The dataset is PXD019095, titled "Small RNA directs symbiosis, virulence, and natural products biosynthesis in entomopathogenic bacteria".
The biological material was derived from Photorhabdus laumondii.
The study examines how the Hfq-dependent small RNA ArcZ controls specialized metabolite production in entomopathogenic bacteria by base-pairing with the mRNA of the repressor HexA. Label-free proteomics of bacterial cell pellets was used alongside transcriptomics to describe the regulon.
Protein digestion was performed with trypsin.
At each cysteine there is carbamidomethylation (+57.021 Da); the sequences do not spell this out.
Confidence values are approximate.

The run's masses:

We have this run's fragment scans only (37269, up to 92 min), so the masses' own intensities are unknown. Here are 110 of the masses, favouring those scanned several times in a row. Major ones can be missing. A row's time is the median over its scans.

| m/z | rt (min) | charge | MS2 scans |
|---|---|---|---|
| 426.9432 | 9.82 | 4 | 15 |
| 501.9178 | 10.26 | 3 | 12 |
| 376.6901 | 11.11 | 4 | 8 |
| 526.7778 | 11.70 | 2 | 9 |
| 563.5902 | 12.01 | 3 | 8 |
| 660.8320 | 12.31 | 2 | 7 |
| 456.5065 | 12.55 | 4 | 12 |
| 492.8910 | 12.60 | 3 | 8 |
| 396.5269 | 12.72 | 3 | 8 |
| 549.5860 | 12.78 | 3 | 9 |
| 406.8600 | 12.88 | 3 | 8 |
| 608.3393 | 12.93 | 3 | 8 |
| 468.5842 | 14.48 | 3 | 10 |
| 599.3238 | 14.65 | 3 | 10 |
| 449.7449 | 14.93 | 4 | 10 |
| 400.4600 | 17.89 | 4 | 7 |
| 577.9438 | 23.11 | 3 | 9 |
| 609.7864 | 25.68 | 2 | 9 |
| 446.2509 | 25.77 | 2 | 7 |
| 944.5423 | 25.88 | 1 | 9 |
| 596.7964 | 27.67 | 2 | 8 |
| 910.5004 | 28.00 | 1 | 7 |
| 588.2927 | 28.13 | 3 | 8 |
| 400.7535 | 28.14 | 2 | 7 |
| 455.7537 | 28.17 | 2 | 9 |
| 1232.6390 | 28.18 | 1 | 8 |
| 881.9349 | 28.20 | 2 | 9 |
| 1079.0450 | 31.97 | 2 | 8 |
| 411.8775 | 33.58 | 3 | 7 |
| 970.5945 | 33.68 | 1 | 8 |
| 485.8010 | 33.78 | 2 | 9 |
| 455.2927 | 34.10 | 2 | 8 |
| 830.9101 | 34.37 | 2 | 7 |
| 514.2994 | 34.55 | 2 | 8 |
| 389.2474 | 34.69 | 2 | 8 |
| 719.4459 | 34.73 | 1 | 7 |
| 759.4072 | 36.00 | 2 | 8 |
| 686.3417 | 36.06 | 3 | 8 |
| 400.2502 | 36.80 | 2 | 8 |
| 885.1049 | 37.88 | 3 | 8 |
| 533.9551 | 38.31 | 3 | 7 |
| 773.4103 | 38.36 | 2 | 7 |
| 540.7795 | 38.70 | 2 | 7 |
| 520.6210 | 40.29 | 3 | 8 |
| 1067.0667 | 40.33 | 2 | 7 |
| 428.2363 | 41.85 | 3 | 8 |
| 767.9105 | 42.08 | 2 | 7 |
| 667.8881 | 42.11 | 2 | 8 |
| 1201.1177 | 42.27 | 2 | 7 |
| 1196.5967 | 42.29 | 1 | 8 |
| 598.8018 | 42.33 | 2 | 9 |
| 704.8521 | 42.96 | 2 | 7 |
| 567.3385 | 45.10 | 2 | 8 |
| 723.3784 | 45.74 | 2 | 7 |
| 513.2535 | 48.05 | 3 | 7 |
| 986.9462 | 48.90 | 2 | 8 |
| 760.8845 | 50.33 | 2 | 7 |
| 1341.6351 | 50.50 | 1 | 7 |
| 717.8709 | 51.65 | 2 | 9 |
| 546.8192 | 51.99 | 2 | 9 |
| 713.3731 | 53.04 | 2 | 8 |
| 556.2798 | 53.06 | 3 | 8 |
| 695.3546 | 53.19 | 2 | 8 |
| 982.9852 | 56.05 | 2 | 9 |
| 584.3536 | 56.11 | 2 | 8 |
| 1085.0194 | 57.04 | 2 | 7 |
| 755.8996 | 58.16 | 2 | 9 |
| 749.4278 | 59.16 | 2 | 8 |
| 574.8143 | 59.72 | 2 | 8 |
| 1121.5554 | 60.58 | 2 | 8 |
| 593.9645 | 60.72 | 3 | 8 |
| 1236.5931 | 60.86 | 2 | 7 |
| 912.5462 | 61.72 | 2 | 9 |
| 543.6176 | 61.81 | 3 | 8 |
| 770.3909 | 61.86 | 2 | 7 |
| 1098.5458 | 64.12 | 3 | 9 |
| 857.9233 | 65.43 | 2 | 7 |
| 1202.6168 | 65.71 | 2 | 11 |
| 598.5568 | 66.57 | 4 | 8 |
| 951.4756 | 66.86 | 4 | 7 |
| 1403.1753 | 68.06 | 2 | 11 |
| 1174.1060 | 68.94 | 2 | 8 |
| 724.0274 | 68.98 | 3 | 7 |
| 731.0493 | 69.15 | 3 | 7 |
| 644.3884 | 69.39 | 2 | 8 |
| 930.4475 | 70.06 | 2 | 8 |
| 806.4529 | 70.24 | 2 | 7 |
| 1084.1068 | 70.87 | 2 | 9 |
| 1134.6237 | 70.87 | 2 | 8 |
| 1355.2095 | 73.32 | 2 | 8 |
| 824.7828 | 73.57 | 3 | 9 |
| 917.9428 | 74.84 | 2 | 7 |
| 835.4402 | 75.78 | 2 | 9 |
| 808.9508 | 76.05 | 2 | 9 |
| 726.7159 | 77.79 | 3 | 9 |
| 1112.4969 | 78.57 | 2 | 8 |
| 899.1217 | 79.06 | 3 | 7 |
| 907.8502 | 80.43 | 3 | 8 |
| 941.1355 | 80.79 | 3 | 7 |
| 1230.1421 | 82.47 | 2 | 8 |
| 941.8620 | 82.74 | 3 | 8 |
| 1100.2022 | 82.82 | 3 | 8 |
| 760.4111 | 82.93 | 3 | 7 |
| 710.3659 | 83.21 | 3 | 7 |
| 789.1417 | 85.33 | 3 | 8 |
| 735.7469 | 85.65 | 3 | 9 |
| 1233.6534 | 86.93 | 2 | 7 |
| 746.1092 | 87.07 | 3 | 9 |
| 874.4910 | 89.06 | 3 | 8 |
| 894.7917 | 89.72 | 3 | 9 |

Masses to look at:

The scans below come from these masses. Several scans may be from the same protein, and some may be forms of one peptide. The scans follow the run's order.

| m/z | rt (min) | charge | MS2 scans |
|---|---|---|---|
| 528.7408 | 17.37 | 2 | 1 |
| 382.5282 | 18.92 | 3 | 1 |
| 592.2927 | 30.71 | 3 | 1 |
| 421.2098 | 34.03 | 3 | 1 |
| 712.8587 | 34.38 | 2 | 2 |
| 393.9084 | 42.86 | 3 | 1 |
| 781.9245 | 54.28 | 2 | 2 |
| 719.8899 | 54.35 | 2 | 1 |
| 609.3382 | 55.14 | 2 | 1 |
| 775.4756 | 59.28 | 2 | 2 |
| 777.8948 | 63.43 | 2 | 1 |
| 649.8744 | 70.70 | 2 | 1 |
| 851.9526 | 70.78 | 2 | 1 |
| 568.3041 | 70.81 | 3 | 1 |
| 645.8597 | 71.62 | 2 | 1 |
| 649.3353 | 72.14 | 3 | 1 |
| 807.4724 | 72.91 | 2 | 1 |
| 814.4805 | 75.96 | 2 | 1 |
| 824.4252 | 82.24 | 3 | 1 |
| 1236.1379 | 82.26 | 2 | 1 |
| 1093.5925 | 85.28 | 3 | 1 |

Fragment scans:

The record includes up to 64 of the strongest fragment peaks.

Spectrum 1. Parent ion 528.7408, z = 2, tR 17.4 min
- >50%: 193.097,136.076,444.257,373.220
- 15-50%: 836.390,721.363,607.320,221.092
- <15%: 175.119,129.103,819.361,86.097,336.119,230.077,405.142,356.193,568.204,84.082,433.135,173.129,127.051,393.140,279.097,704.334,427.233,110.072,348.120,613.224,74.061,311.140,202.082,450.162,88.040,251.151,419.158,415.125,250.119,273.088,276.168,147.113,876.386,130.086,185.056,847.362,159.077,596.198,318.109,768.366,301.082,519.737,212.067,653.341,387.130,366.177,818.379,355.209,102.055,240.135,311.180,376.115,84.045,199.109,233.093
Candidate peptides:
- GYDNYAPTR (confidence 0.99)
From: PAS domain-containing protein (GPY51_03120, A0A6L9JME8)
Labelled peaks: imm T at 74.06 | imm D at 88.04 | imm Y at 136.08 | y1+ at 175.12 | a2+ at 193.10 | internal PT at 199.11 | internal DN-CO at 202.08 | b2+ at 221.09 | internal DN at 230.08 | y2+ at 276.17 | internal YD at 279.10 | b3-H2O+ at 318.11 | b3+ at 336.12 | y3-H2O+ at 355.21 | y3-NH3+ at 356.19 | y3+ at 373.22 | internal YDN at 393.14 | y4-NH3+ at 427.23 | b4-NH3+ at 433.14 | y4+ at 444.26 | b4+ at 450.16 | precursor-H2O++ at 519.74 | b5-NH3+ at 596.20 | y5+ at 607.32 | b5+ at 613.22 | y6-NH3+ at 704.33 | y6+ at 721.36 | y7-H2O+ at 818.38 | y7-NH3+ at 819.36 | y7+ at 836.39

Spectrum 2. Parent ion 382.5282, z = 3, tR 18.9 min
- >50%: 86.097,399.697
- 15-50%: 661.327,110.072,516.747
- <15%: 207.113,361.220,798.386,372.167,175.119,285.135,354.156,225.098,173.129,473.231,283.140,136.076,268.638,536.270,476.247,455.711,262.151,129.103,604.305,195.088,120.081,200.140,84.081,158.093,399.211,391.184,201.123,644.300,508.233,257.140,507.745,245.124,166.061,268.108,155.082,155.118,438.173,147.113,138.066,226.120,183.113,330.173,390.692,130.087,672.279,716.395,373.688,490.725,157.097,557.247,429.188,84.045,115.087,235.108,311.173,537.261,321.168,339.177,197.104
Candidate peptides:
- LSFHGQDVSR (confidence 0.99)
From: Sulfate/thiosulfate import ATP-binding protein CysA (cysA, Q7N6Z2)
Labelled peaks: imm Q-NH3 at 84.05 | imm L/I at 86.10 | imm H at 110.07 | imm F at 120.08 | y1-NH3+ at 158.09 | a2+ at 173.13 | y1+ at 175.12 | b2-H2O+ at 183.11 | internal HG at 195.09 | b2+ at 201.12 | internal SF-CO at 207.11 | internal SF at 235.11 | y2-NH3+ at 245.12 | internal FH-CO at 257.14 | y2+ at 262.15 | internal FH at 285.14 | internal SFH-H2O at 354.16 | y3+ at 361.22 | internal SFH at 372.17 | y7-H2O++ at 390.69 | y7-NH3++ at 391.18 | y7++ at 399.70 | internal SFHG at 429.19 | internal HGQD at 438.17 | y8++ at 473.23 | y4+ at 476.25 | y9-H2O++ at 507.75 | y9-NH3++ at 508.23 | y9++ at 516.75 | y5+ at 604.31 | y6-NH3+ at 644.30 | y6+ at 661.33 | y7+ at 798.39

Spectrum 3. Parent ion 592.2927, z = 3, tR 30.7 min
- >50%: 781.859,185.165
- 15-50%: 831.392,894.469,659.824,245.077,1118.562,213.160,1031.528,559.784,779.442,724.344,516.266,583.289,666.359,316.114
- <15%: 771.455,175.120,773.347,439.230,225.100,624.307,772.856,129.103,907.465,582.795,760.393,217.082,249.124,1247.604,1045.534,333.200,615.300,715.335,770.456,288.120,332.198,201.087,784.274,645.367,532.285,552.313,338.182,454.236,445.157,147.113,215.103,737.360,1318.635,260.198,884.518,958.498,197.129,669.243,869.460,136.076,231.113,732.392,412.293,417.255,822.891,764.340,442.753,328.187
Candidate peptides:
- IVDEAESHDLNLTYR (confidence 0.99)
From: Endoribonuclease YbeY (ybeY, Q7N748)
Labelled peaks: imm Y at 136.08 | y1+ at 175.12 | a2+ at 185.17 | internal EA at 201.09 | b2+ at 213.16 | internal VD at 215.10 | internal ES at 217.08 | internal SH at 225.10 | internal DE at 245.08 | internal AES at 288.12 | internal DEA at 316.11 | b3+ at 328.19 | y2+ at 338.18 | y3+ at 439.23 | internal DEAE at 445.16 | y8++ at 516.27 | y4+ at 552.31 | y9++ at 559.78 | y10-H2O++ at 615.30 | y10++ at 624.31 | y11++ at 659.82 | y5+ at 666.36 | y12-H2O++ at 715.34 | y12++ at 724.34 | y13-H2O++ at 772.86 | y13-NH3++ at 773.35 | y6+ at 779.44 | y13++ at 781.86 | y14++ at 831.39 | y7+ at 894.47 | y8+ at 1031.53 | y9+ at 1118.56 | y10+ at 1247.60 | y11+ at 1318.64

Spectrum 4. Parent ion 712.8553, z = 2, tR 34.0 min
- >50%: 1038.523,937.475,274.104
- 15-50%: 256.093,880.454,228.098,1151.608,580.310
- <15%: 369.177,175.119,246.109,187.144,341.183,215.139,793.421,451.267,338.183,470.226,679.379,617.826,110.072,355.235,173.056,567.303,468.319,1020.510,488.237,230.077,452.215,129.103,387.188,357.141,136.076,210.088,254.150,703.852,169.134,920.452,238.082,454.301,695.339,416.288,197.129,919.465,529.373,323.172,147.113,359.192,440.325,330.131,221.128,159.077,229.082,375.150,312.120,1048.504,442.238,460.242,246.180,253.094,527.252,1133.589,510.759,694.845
Candidate peptides:
- DGTLTGSNVELYR (confidence 0.99)
From: 1-(5-phosphoribosyl)-5-[(5-phosphoribosylamino)methylideneamino] imidazole-4-carboxamide isomerase 1 (hisA1, Q7N6I4)
Labelled peaks: imm Y at 136.08 | internal GT at 159.08 | b2+ at 173.06 | y1+ at 175.12 | internal TL-CO at 187.14 | internal TL-H2O at 197.13 | internal TL at 215.14 | a3+ at 246.11 | b3-H2O+ at 256.09 | b3+ at 274.10 | y2+ at 338.18 | a4+ at 359.19 | b4-H2O+ at 369.18 | b4+ at 387.19 | y3+ at 451.27 | a5+ at 460.24 | b5-H2O+ at 470.23 | b5+ at 488.24 | y9-H2O++ at 510.76 | b6-H2O+ at 527.25 | y10-H2O++ at 567.30 | y4+ at 580.31 | y11-H2O++ at 617.83 | y5+ at 679.38 | precursor-H2O++ at 703.85 | y6+ at 793.42 | y7+ at 880.45 | y8-H2O+ at 919.47 | y8-NH3+ at 920.45 | y8+ at 937.48 | y9-H2O+ at 1020.51 | y9+ at 1038.52 | y10-H2O+ at 1133.59 | y10+ at 1151.61

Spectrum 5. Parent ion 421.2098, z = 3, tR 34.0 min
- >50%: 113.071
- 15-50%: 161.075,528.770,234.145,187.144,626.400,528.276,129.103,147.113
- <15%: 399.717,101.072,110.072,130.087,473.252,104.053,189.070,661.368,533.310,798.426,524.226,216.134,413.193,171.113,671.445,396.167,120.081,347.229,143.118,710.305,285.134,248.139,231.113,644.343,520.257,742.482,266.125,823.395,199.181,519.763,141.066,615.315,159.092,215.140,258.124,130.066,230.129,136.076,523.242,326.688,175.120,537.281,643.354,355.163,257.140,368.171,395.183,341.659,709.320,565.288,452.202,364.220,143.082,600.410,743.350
Candidate peptides:
- GMQFHQWLSK (confidence 0.99)
From: Type II toxin-antitoxin system RelE/ParE family toxin (GPY51_11420, A0A6L9JMU1)
Labelled peaks: imm Q at 101.07 | imm M at 104.05 | imm H at 110.07 | imm F at 120.08 | y1-H2O+ at 129.10 | y1-NH3+ at 130.09 | y1+ at 147.11 | imm W at 159.09 | a2+ at 161.08 | b2+ at 189.07 | y2-H2O+ at 216.13 | y2+ at 234.15 | internal FH-CO at 257.14 | internal HQ at 266.13 | internal FH at 285.13 | y3+ at 347.23 | y6++ at 399.72 | internal QFH at 413.19 | internal HQW at 452.20 | y7++ at 473.25 | y8-H2O++ at 528.28 | y8-NH3++ at 528.77 | y4+ at 533.31 | y8++ at 537.28 | internal HQWL at 565.29 | y5-H2O+ at 643.35 | y5-NH3+ at 644.34 | y5+ at 661.37 | y6+ at 798.43

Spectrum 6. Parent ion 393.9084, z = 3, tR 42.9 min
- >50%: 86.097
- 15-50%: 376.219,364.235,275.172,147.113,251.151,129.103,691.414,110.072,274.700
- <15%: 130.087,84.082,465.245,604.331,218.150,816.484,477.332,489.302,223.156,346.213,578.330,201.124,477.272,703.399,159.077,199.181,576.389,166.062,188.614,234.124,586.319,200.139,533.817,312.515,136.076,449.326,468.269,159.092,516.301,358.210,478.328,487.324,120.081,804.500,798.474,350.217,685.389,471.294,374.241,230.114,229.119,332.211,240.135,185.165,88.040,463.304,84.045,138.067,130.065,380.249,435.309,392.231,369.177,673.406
Candidate peptides:
- LLHLVDLTGAK (confidence 0.99)
From: 1-(5-phosphoribosyl)-5-[(5-phosphoribosylamino)methylideneamino] imidazole-4-carboxamide isomerase 1 (hisA1, Q7N6I4)
Labelled peaks: imm K-NH3 at 84.08 | imm L/I at 86.10 | imm D at 88.04 | imm H at 110.07 | y1-H2O+ at 129.10 | y1-NH3+ at 130.09 | y1+ at 147.11 | internal TG at 159.08 | y4++ at 188.61 | a2+ at 199.18 | y2-H2O+ at 200.14 | y2-NH3+ at 201.12 | y2+ at 218.15 | internal LH-CO at 223.16 | internal DL at 229.12 | internal TGA at 230.11 | internal LH at 251.15 | y3+ at 275.17 | b6++ at 346.21 | internal HLV at 350.22 | y4-H2O+ at 358.21 | b3+ at 364.24 | y4+ at 376.22 | internal LHLV at 463.30 | internal HLVD at 465.25 | y9-H2O++ at 468.27 | y5-H2O+ at 471.29 | y9++ at 477.27 | y5+ at 489.30 | y10++ at 533.82 | b5+ at 576.39 | y6-H2O+ at 586.32 | y6+ at 604.33 | b6-H2O+ at 673.41 | y7-H2O+ at 685.39 | b6+ at 691.41 | y7+ at 703.40 | y8-H2O+ at 798.47 | b7+ at 804.50 | y8+ at 816.48

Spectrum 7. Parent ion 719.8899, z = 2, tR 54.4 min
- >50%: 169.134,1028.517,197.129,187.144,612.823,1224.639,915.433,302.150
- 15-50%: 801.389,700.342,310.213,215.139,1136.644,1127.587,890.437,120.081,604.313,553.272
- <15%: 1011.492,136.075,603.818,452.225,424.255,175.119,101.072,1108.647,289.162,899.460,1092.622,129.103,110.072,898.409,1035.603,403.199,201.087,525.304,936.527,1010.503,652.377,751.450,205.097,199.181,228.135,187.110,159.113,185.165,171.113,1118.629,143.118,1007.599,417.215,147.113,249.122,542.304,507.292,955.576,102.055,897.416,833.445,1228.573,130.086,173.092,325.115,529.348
Candidate peptides:
- TIPVLNTFTYGGR (confidence 0.99)
From: PAS domain-containing protein (GPY51_03120, A0A6L9JME8)
Labelled peaks: imm F at 120.08 | imm Y at 136.08 | y1+ at 175.12 | a2+ at 187.14 | b2-H2O+ at 197.13 | b2+ at 215.14 | internal LN at 228.14 | internal TF at 249.12 | y3+ at 289.16 | internal IPV at 310.21 | internal PVLN at 424.26 | y4+ at 452.23 | internal PVLNT at 525.30 | y5+ at 553.27 | y11-H2O++ at 603.82 | y11-NH3++ at 604.31 | y11++ at 612.82 | y6+ at 700.34 | y7+ at 801.39 | y8-H2O+ at 897.42 | y8-NH3+ at 898.41 | y8+ at 915.43 | y9-H2O+ at 1010.50 | y9-NH3+ at 1011.49 | y9+ at 1028.52 | y10+ at 1127.59 | y11+ at 1224.64

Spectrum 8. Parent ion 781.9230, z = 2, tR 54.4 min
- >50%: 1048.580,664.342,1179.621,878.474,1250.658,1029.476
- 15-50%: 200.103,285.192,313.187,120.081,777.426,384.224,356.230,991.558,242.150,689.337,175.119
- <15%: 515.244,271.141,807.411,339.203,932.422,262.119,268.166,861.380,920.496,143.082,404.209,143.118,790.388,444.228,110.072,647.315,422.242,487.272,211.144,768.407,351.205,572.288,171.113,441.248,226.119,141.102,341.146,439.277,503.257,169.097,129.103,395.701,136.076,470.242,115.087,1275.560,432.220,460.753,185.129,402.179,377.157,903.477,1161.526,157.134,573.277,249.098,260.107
Candidate peptides:
- AAGLAMGLTLPQTYR (confidence 0.99)
From: Glutamate/aspartate import permease protein GltJ (GPY51_11865, A0A6L9JJP7)
Labelled peaks: a2+ at 115.09 | imm Y at 136.08 | b2+ at 143.08 | internal GL-CO at 143.12 | internal LA-CO at 157.13 | internal GL at 171.11 | y1+ at 175.12 | internal LA at 185.13 | b3+ at 200.10 | internal LP at 211.14 | internal PQ at 226.12 | internal AGL at 242.15 | internal AMG at 260.11 | a4+ at 285.19 | b4+ at 313.19 | internal LPQ at 339.20 | a5+ at 356.23 | b5+ at 384.22 | y8-H2O++ at 487.27 | b7+ at 572.29 | y5-NH3+ at 647.32 | y5+ at 664.34 | b9-H2O+ at 768.41 | y6+ at 777.43 | y7+ at 878.47 | y8+ at 991.56 | y9+ at 1048.58 | y10+ at 1179.62 | y11+ at 1250.66

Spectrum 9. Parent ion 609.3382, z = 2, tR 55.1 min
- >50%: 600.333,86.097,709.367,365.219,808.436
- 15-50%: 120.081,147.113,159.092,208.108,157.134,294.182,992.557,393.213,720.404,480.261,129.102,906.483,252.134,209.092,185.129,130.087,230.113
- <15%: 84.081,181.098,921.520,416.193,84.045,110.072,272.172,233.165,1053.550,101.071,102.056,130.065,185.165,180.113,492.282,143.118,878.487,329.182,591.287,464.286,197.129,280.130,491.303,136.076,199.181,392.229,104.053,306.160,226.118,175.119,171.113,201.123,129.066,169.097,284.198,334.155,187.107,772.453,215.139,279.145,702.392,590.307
Candidate peptides:
- QPALVTQWFK (confidence 0.99)
From: 1-(5-phosphoribosyl)-5-[(5-phosphoribosylamino)methylideneamino] imidazole-4-carboxamide isomerase 1 (hisA1, Q7N6I4)
Labelled peaks: imm Q-NH3 at 84.05 | imm K-NH3 at 84.08 | imm L/I at 86.10 | a1+ at 101.07 | imm F at 120.08 | y1-H2O+ at 129.10 | y1-NH3+ at 130.09 | y1+ at 147.11 | internal AL-CO at 157.13 | imm W at 159.09 | internal PA at 169.10 | internal AL at 185.13 | internal VT at 201.12 | b2-H2O+ at 208.11 | b2-NH3+ at 209.09 | b2+ at 226.12 | internal TQ at 230.11 | b3-H2O+ at 279.15 | b3-NH3+ at 280.13 | internal ALV at 284.20 | y2+ at 294.18 | internal WF-CO at 306.16 | internal VTQ at 329.18 | internal WF at 334.16 | b4-H2O+ at 392.23 | b4-NH3+ at 393.21 | internal TQW at 416.19 | y3+ at 480.26 | b5-H2O+ at 491.30 | b5-NH3+ at 492.28 | y4-H2O+ at 590.31 | y4-NH3+ at 591.29 | precursor-H2O++ at 600.33 | y5+ at 709.37 | b7-H2O+ at 720.40 | y6+ at 808.44 | b8-H2O+ at 906.48 | y7+ at 921.52 | y8+ at 992.56 | b9-H2O+ at 1053.55

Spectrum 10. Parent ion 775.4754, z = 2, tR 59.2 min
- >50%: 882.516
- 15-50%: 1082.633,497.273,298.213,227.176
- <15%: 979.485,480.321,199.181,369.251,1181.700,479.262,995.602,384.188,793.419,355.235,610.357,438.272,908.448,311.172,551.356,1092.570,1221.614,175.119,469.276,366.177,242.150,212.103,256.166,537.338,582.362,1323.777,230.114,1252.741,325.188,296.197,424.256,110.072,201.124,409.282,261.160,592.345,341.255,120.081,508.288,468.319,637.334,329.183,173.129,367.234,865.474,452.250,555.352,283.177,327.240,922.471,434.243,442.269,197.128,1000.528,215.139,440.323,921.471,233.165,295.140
Candidate peptides:
- LLAAVSIPVQVGGGIR (confidence 0.90)
From: 1-(5-phosphoribosyl)-5-[(5-phosphoribosylamino)methylideneamino] imidazole-4-carboxamide isomerase 1 (hisA1, Q7N6I4)
Labelled peaks: internal SI-CO at 173.13 | y1+ at 175.12 | internal PV at 197.13 | a2+ at 199.18 | internal SI at 201.12 | b2+ at 227.18 | internal AAV at 242.15 | internal LAA at 256.17 | b3+ at 298.21 | internal PVQ at 325.19 | internal AAVS at 329.18 | a4+ at 341.26 | internal LAAV at 355.24 | b4+ at 369.25 | internal PVQV at 424.26 | internal IPVQ at 438.27 | a5+ at 440.32 | b5+ at 468.32 | b6-H2O+ at 537.34 | b6+ at 555.35 | y9+ at 882.52 | y10+ at 995.60 | y11+ at 1082.63 | y12+ at 1181.70 | y13+ at 1252.74 | y14+ at 1323.78

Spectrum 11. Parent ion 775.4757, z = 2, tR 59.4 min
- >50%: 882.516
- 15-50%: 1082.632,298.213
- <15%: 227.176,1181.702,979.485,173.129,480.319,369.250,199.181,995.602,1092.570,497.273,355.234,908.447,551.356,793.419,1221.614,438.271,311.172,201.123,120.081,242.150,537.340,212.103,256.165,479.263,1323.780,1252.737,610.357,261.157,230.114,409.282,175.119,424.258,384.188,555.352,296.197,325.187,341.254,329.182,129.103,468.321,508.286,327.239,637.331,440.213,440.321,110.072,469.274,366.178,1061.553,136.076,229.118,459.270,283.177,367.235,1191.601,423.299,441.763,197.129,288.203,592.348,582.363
The same precursor as scan 10 and at about the same time. The peaks in common include scan 10's b6+, y1+, y9+, y10+, y11+, y12+, y13+ and y14+.
Candidate peptides:
- LLAAVSIPVQVGGGIR (confidence 0.99)
From: 1-(5-phosphoribosyl)-5-[(5-phosphoribosylamino)methylideneamino] imidazole-4-carboxamide isomerase 1 (hisA1, Q7N6I4)
Labelled peaks: internal SI-CO at 173.13 | y1+ at 175.12 | internal PV at 197.13 | a2+ at 199.18 | internal SI at 201.12 | b2+ at 227.18 | internal AAV at 242.15 | internal LAA at 256.17 | y2+ at 288.20 | b3+ at 298.21 | internal PVQ at 325.19 | internal AAVS at 329.18 | a4+ at 341.25 | internal LAAV at 355.23 | b4+ at 369.25 | internal PVQV at 424.26 | internal IPVQ at 438.27 | a5+ at 440.32 | y9++ at 441.76 | y5+ at 459.27 | b5+ at 468.32 | b6-H2O+ at 537.34 | b6+ at 555.35 | y9+ at 882.52 | y10+ at 995.60 | y11+ at 1082.63 | y12+ at 1181.70 | y13+ at 1252.74 | y14+ at 1323.78

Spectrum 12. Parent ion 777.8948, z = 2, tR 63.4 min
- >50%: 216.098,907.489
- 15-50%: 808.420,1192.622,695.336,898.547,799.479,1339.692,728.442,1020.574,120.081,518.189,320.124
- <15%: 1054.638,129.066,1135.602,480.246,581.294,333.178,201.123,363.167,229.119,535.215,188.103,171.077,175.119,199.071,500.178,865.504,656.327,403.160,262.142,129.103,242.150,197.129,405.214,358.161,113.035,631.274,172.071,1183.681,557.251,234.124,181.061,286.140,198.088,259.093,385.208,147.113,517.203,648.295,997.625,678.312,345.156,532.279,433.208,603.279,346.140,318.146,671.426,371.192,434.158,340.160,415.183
Candidate peptides: no peptide assigned

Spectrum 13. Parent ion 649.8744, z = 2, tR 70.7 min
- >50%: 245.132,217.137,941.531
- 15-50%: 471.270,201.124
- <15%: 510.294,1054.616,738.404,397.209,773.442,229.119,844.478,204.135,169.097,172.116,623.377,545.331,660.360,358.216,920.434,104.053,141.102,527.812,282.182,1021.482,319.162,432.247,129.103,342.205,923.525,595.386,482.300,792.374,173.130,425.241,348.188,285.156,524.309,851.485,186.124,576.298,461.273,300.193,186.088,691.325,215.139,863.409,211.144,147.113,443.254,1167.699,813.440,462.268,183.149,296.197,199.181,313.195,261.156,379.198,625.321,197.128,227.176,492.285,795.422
Candidate peptides:
- MIIPALDLIDGK (confidence 0.99)
From: 1-(5-phosphoribosyl)-5-[(5-phosphoribosylamino)methylideneamino] imidazole-4-carboxamide isomerase 1 (hisA1, Q7N6I4)
Labelled peaks: imm M at 104.05 | y1-H2O+ at 129.10 | internal PA-CO at 141.10 | y1+ at 147.11 | internal PA at 169.10 | internal IP-CO at 183.15 | y2-H2O+ at 186.12 | internal II-CO at 199.18 | y2+ at 204.14 | internal IP at 211.14 | a2+ at 217.14 | internal II at 227.18 | b2+ at 245.13 | internal IPA at 282.18 | y3+ at 319.16 | b3+ at 358.22 | internal PALD at 397.21 | y4+ at 432.25 | y9-H2O++ at 462.27 | y9++ at 471.27 | internal PALDL at 510.29 | y10++ at 527.81 | y5+ at 545.33 | internal PALDLI at 623.38 | y6+ at 660.36 | y7+ at 773.44 | y8+ at 844.48 | y9-H2O+ at 923.53 | y9+ at 941.53 | y10+ at 1054.62 | y11+ at 1167.70
Probable second peptide in the scan: DLITVVANVTGATDDLSNK/3 at m/z 649.34, with b2+ at 229.12 | y2+ at 261.16 | b3+ at 342.21 | y3+ at 348.19 | b4+ at 443.25 | y4+ at 461.27 | y5+ at 576.30 | y6+ at 691.33 | y7+ at 792.37 | y8+ at 863.41 | y9+ at 920.43 | y10+ at 1021.48

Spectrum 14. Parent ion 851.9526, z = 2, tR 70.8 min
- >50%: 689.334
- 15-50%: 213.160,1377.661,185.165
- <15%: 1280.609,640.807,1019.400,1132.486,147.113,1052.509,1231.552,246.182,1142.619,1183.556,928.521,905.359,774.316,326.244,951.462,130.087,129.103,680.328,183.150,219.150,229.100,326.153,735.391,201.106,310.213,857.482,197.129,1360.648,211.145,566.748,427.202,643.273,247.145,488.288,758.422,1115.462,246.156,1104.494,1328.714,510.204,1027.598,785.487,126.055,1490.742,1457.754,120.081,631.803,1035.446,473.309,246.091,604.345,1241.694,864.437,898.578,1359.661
Candidate peptides:
- VIIPPMTSEMMNLVK (confidence 0.99)
From: Glutamate/aspartate import permease protein GltJ (GPY51_11865, A0A6L9JJP7)
Labelled peaks: y1-H2O+ at 129.10 | y1-NH3+ at 130.09 | y1+ at 147.11 | internal IP-CO at 183.15 | a2+ at 185.17 | internal PM-CO at 201.11 | internal IP at 211.15 | b2+ at 213.16 | internal PM at 229.10 | internal MN at 246.09 | y2+ at 246.18 | internal PPM at 326.15 | b3+ at 326.24 | internal PPMT at 427.20 | y4+ at 473.31 | y5+ at 604.35 | y11-H2O++ at 631.80 | y11++ at 640.81 | internal PPMTSE at 643.27 | y12-H2O++ at 680.33 | y12++ at 689.33 | y6+ at 735.39 | y7+ at 864.44 | y8+ at 951.46 | y9+ at 1052.51 | y10+ at 1183.56 | y11+ at 1280.61 | y12-H2O+ at 1359.66 | y12-H2O+ isotope at 1360.65 | y12+ at 1377.66 | y13+ at 1490.74
Probable second peptide in the scan: FVESVDVAVNLGIDAR/2 at m/z 852.45, with y2+ at 246.16 | b2+ at 247.15 | y7+ at 758.42 | y8+ at 857.48 | y9+ at 928.52 | y10+ at 1027.60 | y11+ at 1142.62 | y12+ at 1241.69 | y13+ at 1328.71 | y14+ at 1457.75

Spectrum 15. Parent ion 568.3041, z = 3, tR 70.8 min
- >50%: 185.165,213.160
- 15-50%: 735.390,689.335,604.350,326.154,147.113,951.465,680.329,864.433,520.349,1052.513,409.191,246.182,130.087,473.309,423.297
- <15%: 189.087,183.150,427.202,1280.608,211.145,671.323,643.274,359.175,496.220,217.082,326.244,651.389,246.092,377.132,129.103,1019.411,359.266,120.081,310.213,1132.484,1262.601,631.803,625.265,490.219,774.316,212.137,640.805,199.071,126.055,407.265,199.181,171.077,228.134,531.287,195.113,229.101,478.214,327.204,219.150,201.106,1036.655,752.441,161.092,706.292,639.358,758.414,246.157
The same neutral mass as scan 14, in a different charge state and at about the same time. Recurring here: scan 14's y5+, y6+, y7+, y8+, y9+, y11+, y11++ and y12++.
Candidate peptides:
- VIIPPMTSEMMNLVK (confidence 0.99)
From: Glutamate/aspartate import permease protein GltJ (GPY51_11865, A0A6L9JJP7)
Labelled peaks: y1-H2O+ at 129.10 | y1-NH3+ at 130.09 | y1+ at 147.11 | internal TS-CO at 161.09 | internal TS-H2O at 171.08 | internal IP-CO at 183.15 | a2+ at 185.17 | internal TS at 189.09 | internal PP at 195.11 | internal SE-H2O at 199.07 | internal PM-CO at 201.11 | internal IP at 211.15 | b2+ at 213.16 | internal SE at 217.08 | internal NL at 228.13 | internal PM at 229.10 | internal MN at 246.09 | y2+ at 246.18 | internal PPM at 326.15 | b3+ at 326.24 | internal NLV at 327.20 | internal MNL at 359.18 | y3+ at 359.27 | internal MMN at 377.13 | b4+ at 423.30 | internal PPMT at 427.20 | y4+ at 473.31 | internal MMNL at 490.22 | b5+ at 520.35 | y5+ at 604.35 | y11-H2O++ at 631.80 | y11++ at 640.81 | internal PPMTSE at 643.27 | b6+ at 651.39 | y12-H2O++ at 680.33 | y12++ at 689.34 | y6+ at 735.39 | b7+ at 752.44 | y7+ at 864.43 | y8+ at 951.47 | y9+ at 1052.51 | y11-H2O+ at 1262.60 | y11+ at 1280.61

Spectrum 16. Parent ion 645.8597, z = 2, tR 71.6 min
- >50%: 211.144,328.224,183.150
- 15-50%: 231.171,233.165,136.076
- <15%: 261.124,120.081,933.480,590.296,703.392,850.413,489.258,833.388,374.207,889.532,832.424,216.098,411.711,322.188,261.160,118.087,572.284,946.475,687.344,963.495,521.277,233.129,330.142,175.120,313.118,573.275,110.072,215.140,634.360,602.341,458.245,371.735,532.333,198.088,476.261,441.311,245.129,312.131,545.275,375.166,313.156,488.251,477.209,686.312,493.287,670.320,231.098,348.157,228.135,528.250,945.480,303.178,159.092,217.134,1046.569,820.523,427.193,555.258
Candidate peptides:
- FINTNPYIPLV (confidence 0.99)
From: a variant or close relative of PAS domain-containing protein (GPY51_03120, A0A6L9JME8)
Labelled peaks: y1+ at 118.09 | imm F at 120.08 | imm Y at 136.08 | internal IP-CO at 183.15 | internal NT-H2O at 198.09 | internal IP at 211.14 | internal NT at 216.10 | internal IN at 228.14 | y2+ at 231.17 | internal PY-CO at 233.13 | a2+ at 233.17 | internal PY at 261.12 | b2+ at 261.16 | internal NTN-H2O at 312.13 | internal TNP at 313.16 | y3+ at 328.22 | internal NTN at 330.14 | internal PYI at 374.21 | internal NPY at 375.17 | internal NTNP at 427.19 | y4+ at 441.31 | b4-H2O+ at 458.25 | internal NPYI at 488.25 | b5-H2O+ at 572.28 | b5+ at 590.30 | b6-NH3+ at 670.32 | b6+ at 687.34 | b7-NH3+ at 833.39 | b7+ at 850.41 | b8-H2O+ at 945.48 | b8-NH3+ at 946.48 | b8+ at 963.50
Probable second peptide in the scan: LAHPIIPFITETIWQR/3 at m/z 645.70, with y1+ at 175.12 | y2+ at 303.18 | b3+ at 322.19 | y3+ at 489.26 | b5+ at 532.33 | y4+ at 602.34 | y5+ at 703.39 | y6+ at 832.42 | b8+ at 889.53 | y7+ at 933.48 | y8+ at 1046.57

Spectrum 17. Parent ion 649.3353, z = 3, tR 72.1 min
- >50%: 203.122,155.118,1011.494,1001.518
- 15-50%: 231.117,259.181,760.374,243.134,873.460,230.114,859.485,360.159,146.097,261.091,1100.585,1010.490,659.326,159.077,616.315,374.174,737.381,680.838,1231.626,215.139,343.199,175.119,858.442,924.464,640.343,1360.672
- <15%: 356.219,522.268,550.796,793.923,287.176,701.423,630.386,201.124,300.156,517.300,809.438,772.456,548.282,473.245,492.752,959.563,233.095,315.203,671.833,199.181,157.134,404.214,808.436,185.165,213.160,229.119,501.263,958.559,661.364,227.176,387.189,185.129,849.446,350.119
Candidate peptides:
- VMELLEMVQLTHFAER (confidence 0.99)
From: Sulfate/thiosulfate import ATP-binding protein CysA (cysA, Q7N6Z2)
Labelled peaks: y1+ at 175.12 | internal LL-CO at 199.18 | a2+ at 203.12 | internal LT at 215.14 | internal LL at 227.18 | b2+ at 231.12 | internal ME-CO at 233.10 | internal EL at 243.13 | internal ME at 261.09 | internal QLT at 343.20 | internal ELL at 356.22 | b3+ at 360.16 | internal MEL at 374.17 | b4+ at 473.25 | y8-NH3++ at 492.75 | y8++ at 501.26 | y4+ at 522.27 | y9++ at 550.80 | y10++ at 616.32 | y5+ at 659.33 | y11-H2O++ at 671.83 | y11++ at 680.84 | y12++ at 737.38 | y6+ at 760.37 | y13++ at 793.92 | y14-H2O++ at 849.45 | y14++ at 858.44 | y7+ at 873.46 | y8+ at 1001.52 | y9+ at 1100.59 | y10+ at 1231.63 | y11+ at 1360.67

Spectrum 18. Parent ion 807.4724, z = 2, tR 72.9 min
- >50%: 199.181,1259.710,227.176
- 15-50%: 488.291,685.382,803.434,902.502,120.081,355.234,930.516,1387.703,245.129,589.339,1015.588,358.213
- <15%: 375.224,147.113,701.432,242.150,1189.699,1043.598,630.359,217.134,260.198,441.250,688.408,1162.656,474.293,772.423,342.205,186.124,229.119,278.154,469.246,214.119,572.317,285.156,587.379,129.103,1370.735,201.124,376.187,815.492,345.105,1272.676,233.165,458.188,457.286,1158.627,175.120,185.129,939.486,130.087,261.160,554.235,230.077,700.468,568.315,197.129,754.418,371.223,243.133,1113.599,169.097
Candidate peptides:
- IIQPFLVDVTPLMK (confidence 0.99)
From: PAS domain-containing protein (GPY51_03120, A0A6L9JME8)
Labelled peaks: imm F at 120.08 | y1-H2O+ at 129.10 | y1-NH3+ at 130.09 | y1+ at 147.11 | a2+ at 199.18 | internal VT at 201.12 | internal PF-CO at 217.13 | b2+ at 227.18 | internal FL-CO at 233.17 | internal IQ at 242.15 | internal PF at 245.13 | internal FL at 261.16 | y2+ at 278.15 | b3+ at 355.23 | internal PFL at 358.21 | internal PFLV at 457.29 | y4+ at 488.29 | y5-NH3+ at 572.32 | y5+ at 589.34 | y11++ at 630.36 | y12-H2O++ at 685.38 | y6+ at 688.41 | y7+ at 803.43 | y8+ at 902.50 | y9+ at 1015.59 | y10+ at 1162.66 | y11+ at 1259.71 | y12-NH3+ at 1370.74

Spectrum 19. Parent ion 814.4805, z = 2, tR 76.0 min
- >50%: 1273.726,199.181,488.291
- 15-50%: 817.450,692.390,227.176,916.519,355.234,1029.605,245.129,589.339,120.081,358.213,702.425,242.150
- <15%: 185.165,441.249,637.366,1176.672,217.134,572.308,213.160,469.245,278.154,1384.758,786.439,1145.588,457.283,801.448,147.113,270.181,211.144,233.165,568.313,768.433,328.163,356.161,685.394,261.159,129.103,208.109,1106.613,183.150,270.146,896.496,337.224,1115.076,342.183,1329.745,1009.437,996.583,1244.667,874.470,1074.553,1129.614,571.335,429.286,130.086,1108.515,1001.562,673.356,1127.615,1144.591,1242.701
Candidate peptides:
- IIQPFLVDITPLMK (confidence 0.99)
From: a variant or close relative of PAS domain-containing protein (GPY51_03120, A0A6L9JME8)
Labelled peaks: imm F at 120.08 | y1-H2O+ at 129.10 | y1-NH3+ at 130.09 | y1+ at 147.11 | internal PL-CO at 183.15 | internal LV-CO at 185.17 | a2+ at 199.18 | internal PL at 211.14 | internal LV at 213.16 | internal PF-CO at 217.13 | b2+ at 227.18 | internal FL-CO at 233.17 | internal IQ at 242.15 | internal PF at 245.13 | internal FL at 261.16 | y2+ at 278.15 | b3-H2O+ at 337.22 | internal PLM at 342.18 | b3+ at 355.23 | internal PFL at 358.21 | internal PFLV at 457.28 | y4+ at 488.29 | y5-NH3+ at 572.31 | y5+ at 589.34 | y11++ at 637.37 | y6-NH3+ at 685.39 | y12-H2O++ at 692.39 | y6+ at 702.43 | y7+ at 817.45 | y8+ at 916.52 | y9+ at 1029.61 | y10+ at 1176.67 | y11+ at 1273.73 | y12-NH3+ at 1384.76

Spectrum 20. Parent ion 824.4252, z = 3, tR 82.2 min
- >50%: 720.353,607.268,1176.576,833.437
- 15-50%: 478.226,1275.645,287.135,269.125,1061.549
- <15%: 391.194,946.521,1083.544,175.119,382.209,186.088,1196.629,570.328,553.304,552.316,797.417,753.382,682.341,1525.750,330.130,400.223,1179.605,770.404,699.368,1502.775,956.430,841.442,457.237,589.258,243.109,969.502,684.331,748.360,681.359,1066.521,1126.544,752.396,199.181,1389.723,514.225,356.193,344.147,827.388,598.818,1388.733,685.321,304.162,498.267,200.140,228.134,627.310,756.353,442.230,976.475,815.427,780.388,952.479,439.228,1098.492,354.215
Candidate peptides:
- ANTIGLEAAQNLVDDLLIESSER (confidence 0.99)
From: Type II toxin-antitoxin system RelE/ParE family toxin (GPY51_11420, A0A6L9JMU1)
Labelled peaks: y1+ at 175.12 | b2+ at 186.09 | internal NL-CO at 200.14 | internal NL at 228.13 | internal QN at 243.11 | b3-H2O+ at 269.13 | b3+ at 287.14 | y2+ at 304.16 | internal VDD at 330.13 | internal DDL at 344.15 | internal QNL at 356.19 | b4-H2O+ at 382.21 | y3+ at 391.19 | b4+ at 400.22 | b5-H2O+ at 439.23 | internal NLVD at 442.23 | b5+ at 457.24 | y4+ at 478.23 | b6-H2O+ at 552.32 | b6-NH3+ at 553.30 | b6+ at 570.33 | y5-H2O+ at 589.26 | y5+ at 607.27 | b7-H2O+ at 681.36 | b7-NH3+ at 682.34 | b7+ at 699.37 | y6+ at 720.35 | b8-H2O+ at 752.40 | b8-NH3+ at 753.38 | b8+ at 770.40 | y7-H2O+ at 815.43 | y7+ at 833.44 | b9+ at 841.44 | y8+ at 946.52 | b10-NH3+ at 952.48 | b10+ at 969.50 | y9+ at 1061.55 | b11-NH3+ at 1066.52 | b11+ at 1083.54 | y10+ at 1176.58 | b12-NH3+ at 1179.61 | b12+ at 1196.63 | y11+ at 1275.65 | y12+ at 1388.73 | y12+ isotope at 1389.72 | y13+ at 1502.78 | b15+ at 1525.75

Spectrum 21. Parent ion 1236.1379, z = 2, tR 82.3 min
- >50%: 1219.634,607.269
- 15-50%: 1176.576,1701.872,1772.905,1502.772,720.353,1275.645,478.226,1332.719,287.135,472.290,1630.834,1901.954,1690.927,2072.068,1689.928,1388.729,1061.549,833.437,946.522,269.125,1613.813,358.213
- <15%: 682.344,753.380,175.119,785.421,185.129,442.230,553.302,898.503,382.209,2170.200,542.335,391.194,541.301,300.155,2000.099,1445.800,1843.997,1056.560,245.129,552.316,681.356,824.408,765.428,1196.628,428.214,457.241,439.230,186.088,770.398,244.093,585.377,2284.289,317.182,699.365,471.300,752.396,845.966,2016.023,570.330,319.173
Same neutral mass as scan 20, in a different charge state and at about the same time. The peaks in common include scan 20's y6+, y7+, y8+, y9+, y10+, y11+, y12+ and y13+.
Candidate peptides:
- ANTIGLEAAQNLVDDLLIESSER (confidence 0.99)
From: Type II toxin-antitoxin system RelE/ParE family toxin (GPY51_11420, A0A6L9JMU1)
Labelled peaks: y1+ at 175.12 | b2+ at 186.09 | b3-H2O+ at 269.13 | b3+ at 287.14 | internal GLE at 300.16 | b4-H2O+ at 382.21 | y3+ at 391.19 | b5-H2O+ at 439.23 | internal NLVD at 442.23 | b5+ at 457.24 | y4+ at 478.23 | a6+ at 542.34 | b6-H2O+ at 552.32 | b6-NH3+ at 553.30 | b6+ at 570.33 | y5+ at 607.27 | b7-H2O+ at 681.36 | b7-NH3+ at 682.34 | b7+ at 699.37 | y6+ at 720.35 | b8-H2O+ at 752.40 | b8-NH3+ at 753.38 | b8+ at 770.40 | b9-NH3+ at 824.41 | y7+ at 833.44 | y8+ at 946.52 | y9+ at 1061.55 | y10+ at 1176.58 | b12+ at 1196.63 | y11+ at 1275.65 | y12+ at 1388.73 | y13+ at 1502.77 | y14-NH3+ at 1613.81 | y14+ at 1630.83 | y15+ at 1701.87 | y16+ at 1772.91 | y17+ at 1901.95 | y19+ at 2072.07

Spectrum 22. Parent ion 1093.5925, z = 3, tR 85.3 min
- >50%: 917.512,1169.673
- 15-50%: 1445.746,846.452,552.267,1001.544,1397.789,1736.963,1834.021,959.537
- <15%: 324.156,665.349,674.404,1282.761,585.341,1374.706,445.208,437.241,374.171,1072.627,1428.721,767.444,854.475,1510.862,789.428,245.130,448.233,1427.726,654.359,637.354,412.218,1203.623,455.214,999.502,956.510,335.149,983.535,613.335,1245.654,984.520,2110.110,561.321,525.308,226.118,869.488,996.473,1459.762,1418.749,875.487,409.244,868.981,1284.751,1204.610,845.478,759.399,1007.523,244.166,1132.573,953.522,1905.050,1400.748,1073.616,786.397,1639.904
Candidate peptides:
- NKPTNVLSFPFEAPPEIDLPLLGDLIICR (confidence 0.99)
From: Endoribonuclease YbeY (ybeY, Q7N748)
Labelled peaks: b2-NH3+ at 226.12 | internal FP at 245.13 | internal PPE at 324.16 | y2+ at 335.15 | internal PFE at 374.17 | internal PTNV at 412.22 | internal PPEI at 437.24 | internal PFEA at 445.21 | y3+ at 448.23 | internal PEID at 455.21 | internal PTNVL at 525.31 | internal PPEID at 552.27 | y4+ at 561.32 | y10++ at 585.34 | b6+ at 654.36 | internal PPEIDL at 665.35 | y5+ at 674.40 | b7+ at 767.44 | y6+ at 789.43 | y7+ at 846.45 | b8+ at 854.48 | y15++ at 868.98 | y15++ isotope at 869.49 | y16++ at 917.51 | y8+ at 959.54 | b9-H2O+ at 983.54 | b9-NH3+ at 984.52 | b9+ at 1001.54 | y9+ at 1072.63 | y9+ isotope at 1073.62 | y10+ at 1169.67 | b11+ at 1245.65 | y11+ at 1282.76 | b12+ at 1374.71 | y12+ at 1397.79 | b13-H2O+ at 1427.73 | b13-NH3+ at 1428.72 | b13+ at 1445.75 | y13+ at 1510.86 | y15+ at 1736.96 | y16+ at 1834.02 | y17+ at 1905.05 | b19+ at 2110.11

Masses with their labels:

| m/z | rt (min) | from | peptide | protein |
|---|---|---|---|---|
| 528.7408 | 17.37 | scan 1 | GYDNYAPTR | PAS domain-containing protein (A0A6L9JME8) |
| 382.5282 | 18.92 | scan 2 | LSFHGQDVSR | cysA |
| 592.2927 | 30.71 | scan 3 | IVDEAESHDLNLTYR | ybeY |
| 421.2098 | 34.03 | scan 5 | GMQFHQWLSK | Type II toxin-antitoxin system RelE/ParE family toxin (A0A6L9JMU1) |
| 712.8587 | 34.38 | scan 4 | DGTLTGSNVELYR | hisA1 |
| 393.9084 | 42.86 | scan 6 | LLHLVDLTGAK | hisA1 |
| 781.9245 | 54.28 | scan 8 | AAGLAMGLTLPQTYR | Glutamate/aspartate import permease protein GltJ (A0A6L9JJP7) |
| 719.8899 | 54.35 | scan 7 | TIPVLNTFTYGGR | PAS domain-containing protein (A0A6L9JME8) |
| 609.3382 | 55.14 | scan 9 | QPALVTQWFK | hisA1 |
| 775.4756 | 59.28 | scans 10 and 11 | LLAAVSIPVQVGGGIR | hisA1 |
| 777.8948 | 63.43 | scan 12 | unknown | - |
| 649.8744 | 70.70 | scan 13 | MIIPALDLIDGK | hisA1 |
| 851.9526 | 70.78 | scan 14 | VIIPPMTSEMMNLVK | Glutamate/aspartate import permease protein GltJ (A0A6L9JJP7) |
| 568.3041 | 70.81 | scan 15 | VIIPPMTSEMMNLVK | Glutamate/aspartate import permease protein GltJ (A0A6L9JJP7) |
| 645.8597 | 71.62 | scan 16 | FINTNPYIPLV | a variant or close relative of PAS domain-containing protein (A0A6L9JME8) |
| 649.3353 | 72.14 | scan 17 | VMELLEMVQLTHFAER | cysA |
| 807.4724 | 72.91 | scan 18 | IIQPFLVDVTPLMK | PAS domain-containing protein (A0A6L9JME8) |
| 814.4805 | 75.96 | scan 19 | IIQPFLVDITPLMK | a variant or close relative of PAS domain-containing protein (A0A6L9JME8) |
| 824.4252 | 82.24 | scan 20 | ANTIGLEAAQNLVDDLLIESSER | Type II toxin-antitoxin system RelE/ParE family toxin (A0A6L9JMU1) |
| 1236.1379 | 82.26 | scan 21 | ANTIGLEAAQNLVDDLLIESSER | Type II toxin-antitoxin system RelE/ParE family toxin (A0A6L9JMU1) |
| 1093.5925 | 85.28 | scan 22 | NKPTNVLSFPFEAPPEIDLPLLGDLIICR | ybeY |

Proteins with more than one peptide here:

- Scans 1, 7, 16, 18 and 19: 5 peptides of PAS domain-containing protein (GPY51_03120, A0A6L9JME8) or of its close relatives.
- Scans 2 and 17: 2 peptides of Sulfate/thiosulfate import ATP-binding protein CysA (cysA, Q7N6Z2). These scans cover residues 59-68 and 117-132 of its 362 residues.
- Scans 3 and 22: 2 peptides of Endoribonuclease YbeY (ybeY, Q7N748). These scans cover residues 45-59 and 62-90 of its 155 residues.
- Scans 4, 6, 9, 10, 11 and 13: 5 peptides of 1-(5-phosphoribosyl)-5-[(5-phosphoribosylamino)methylideneamino] imidazole-4-carboxamide isomerase 1 (hisA1, Q7N6I4). These scans cover residues 1-12, 45-55, 68-83, 108-117 and 176-188 of its 245 residues.
- Scans 5, 20 and 21: 2 peptides of Type II toxin-antitoxin system RelE/ParE family toxin (GPY51_11420, A0A6L9JMU1). These scans cover residues 23-45 and 63-72 of its 110 residues.
- Scans 8, 14 and 15: 2 peptides of Glutamate/aspartate import permease protein GltJ (GPY51_11865, A0A6L9JJP7). These scans cover residues 143-157 and 167-181 of its 246 residues.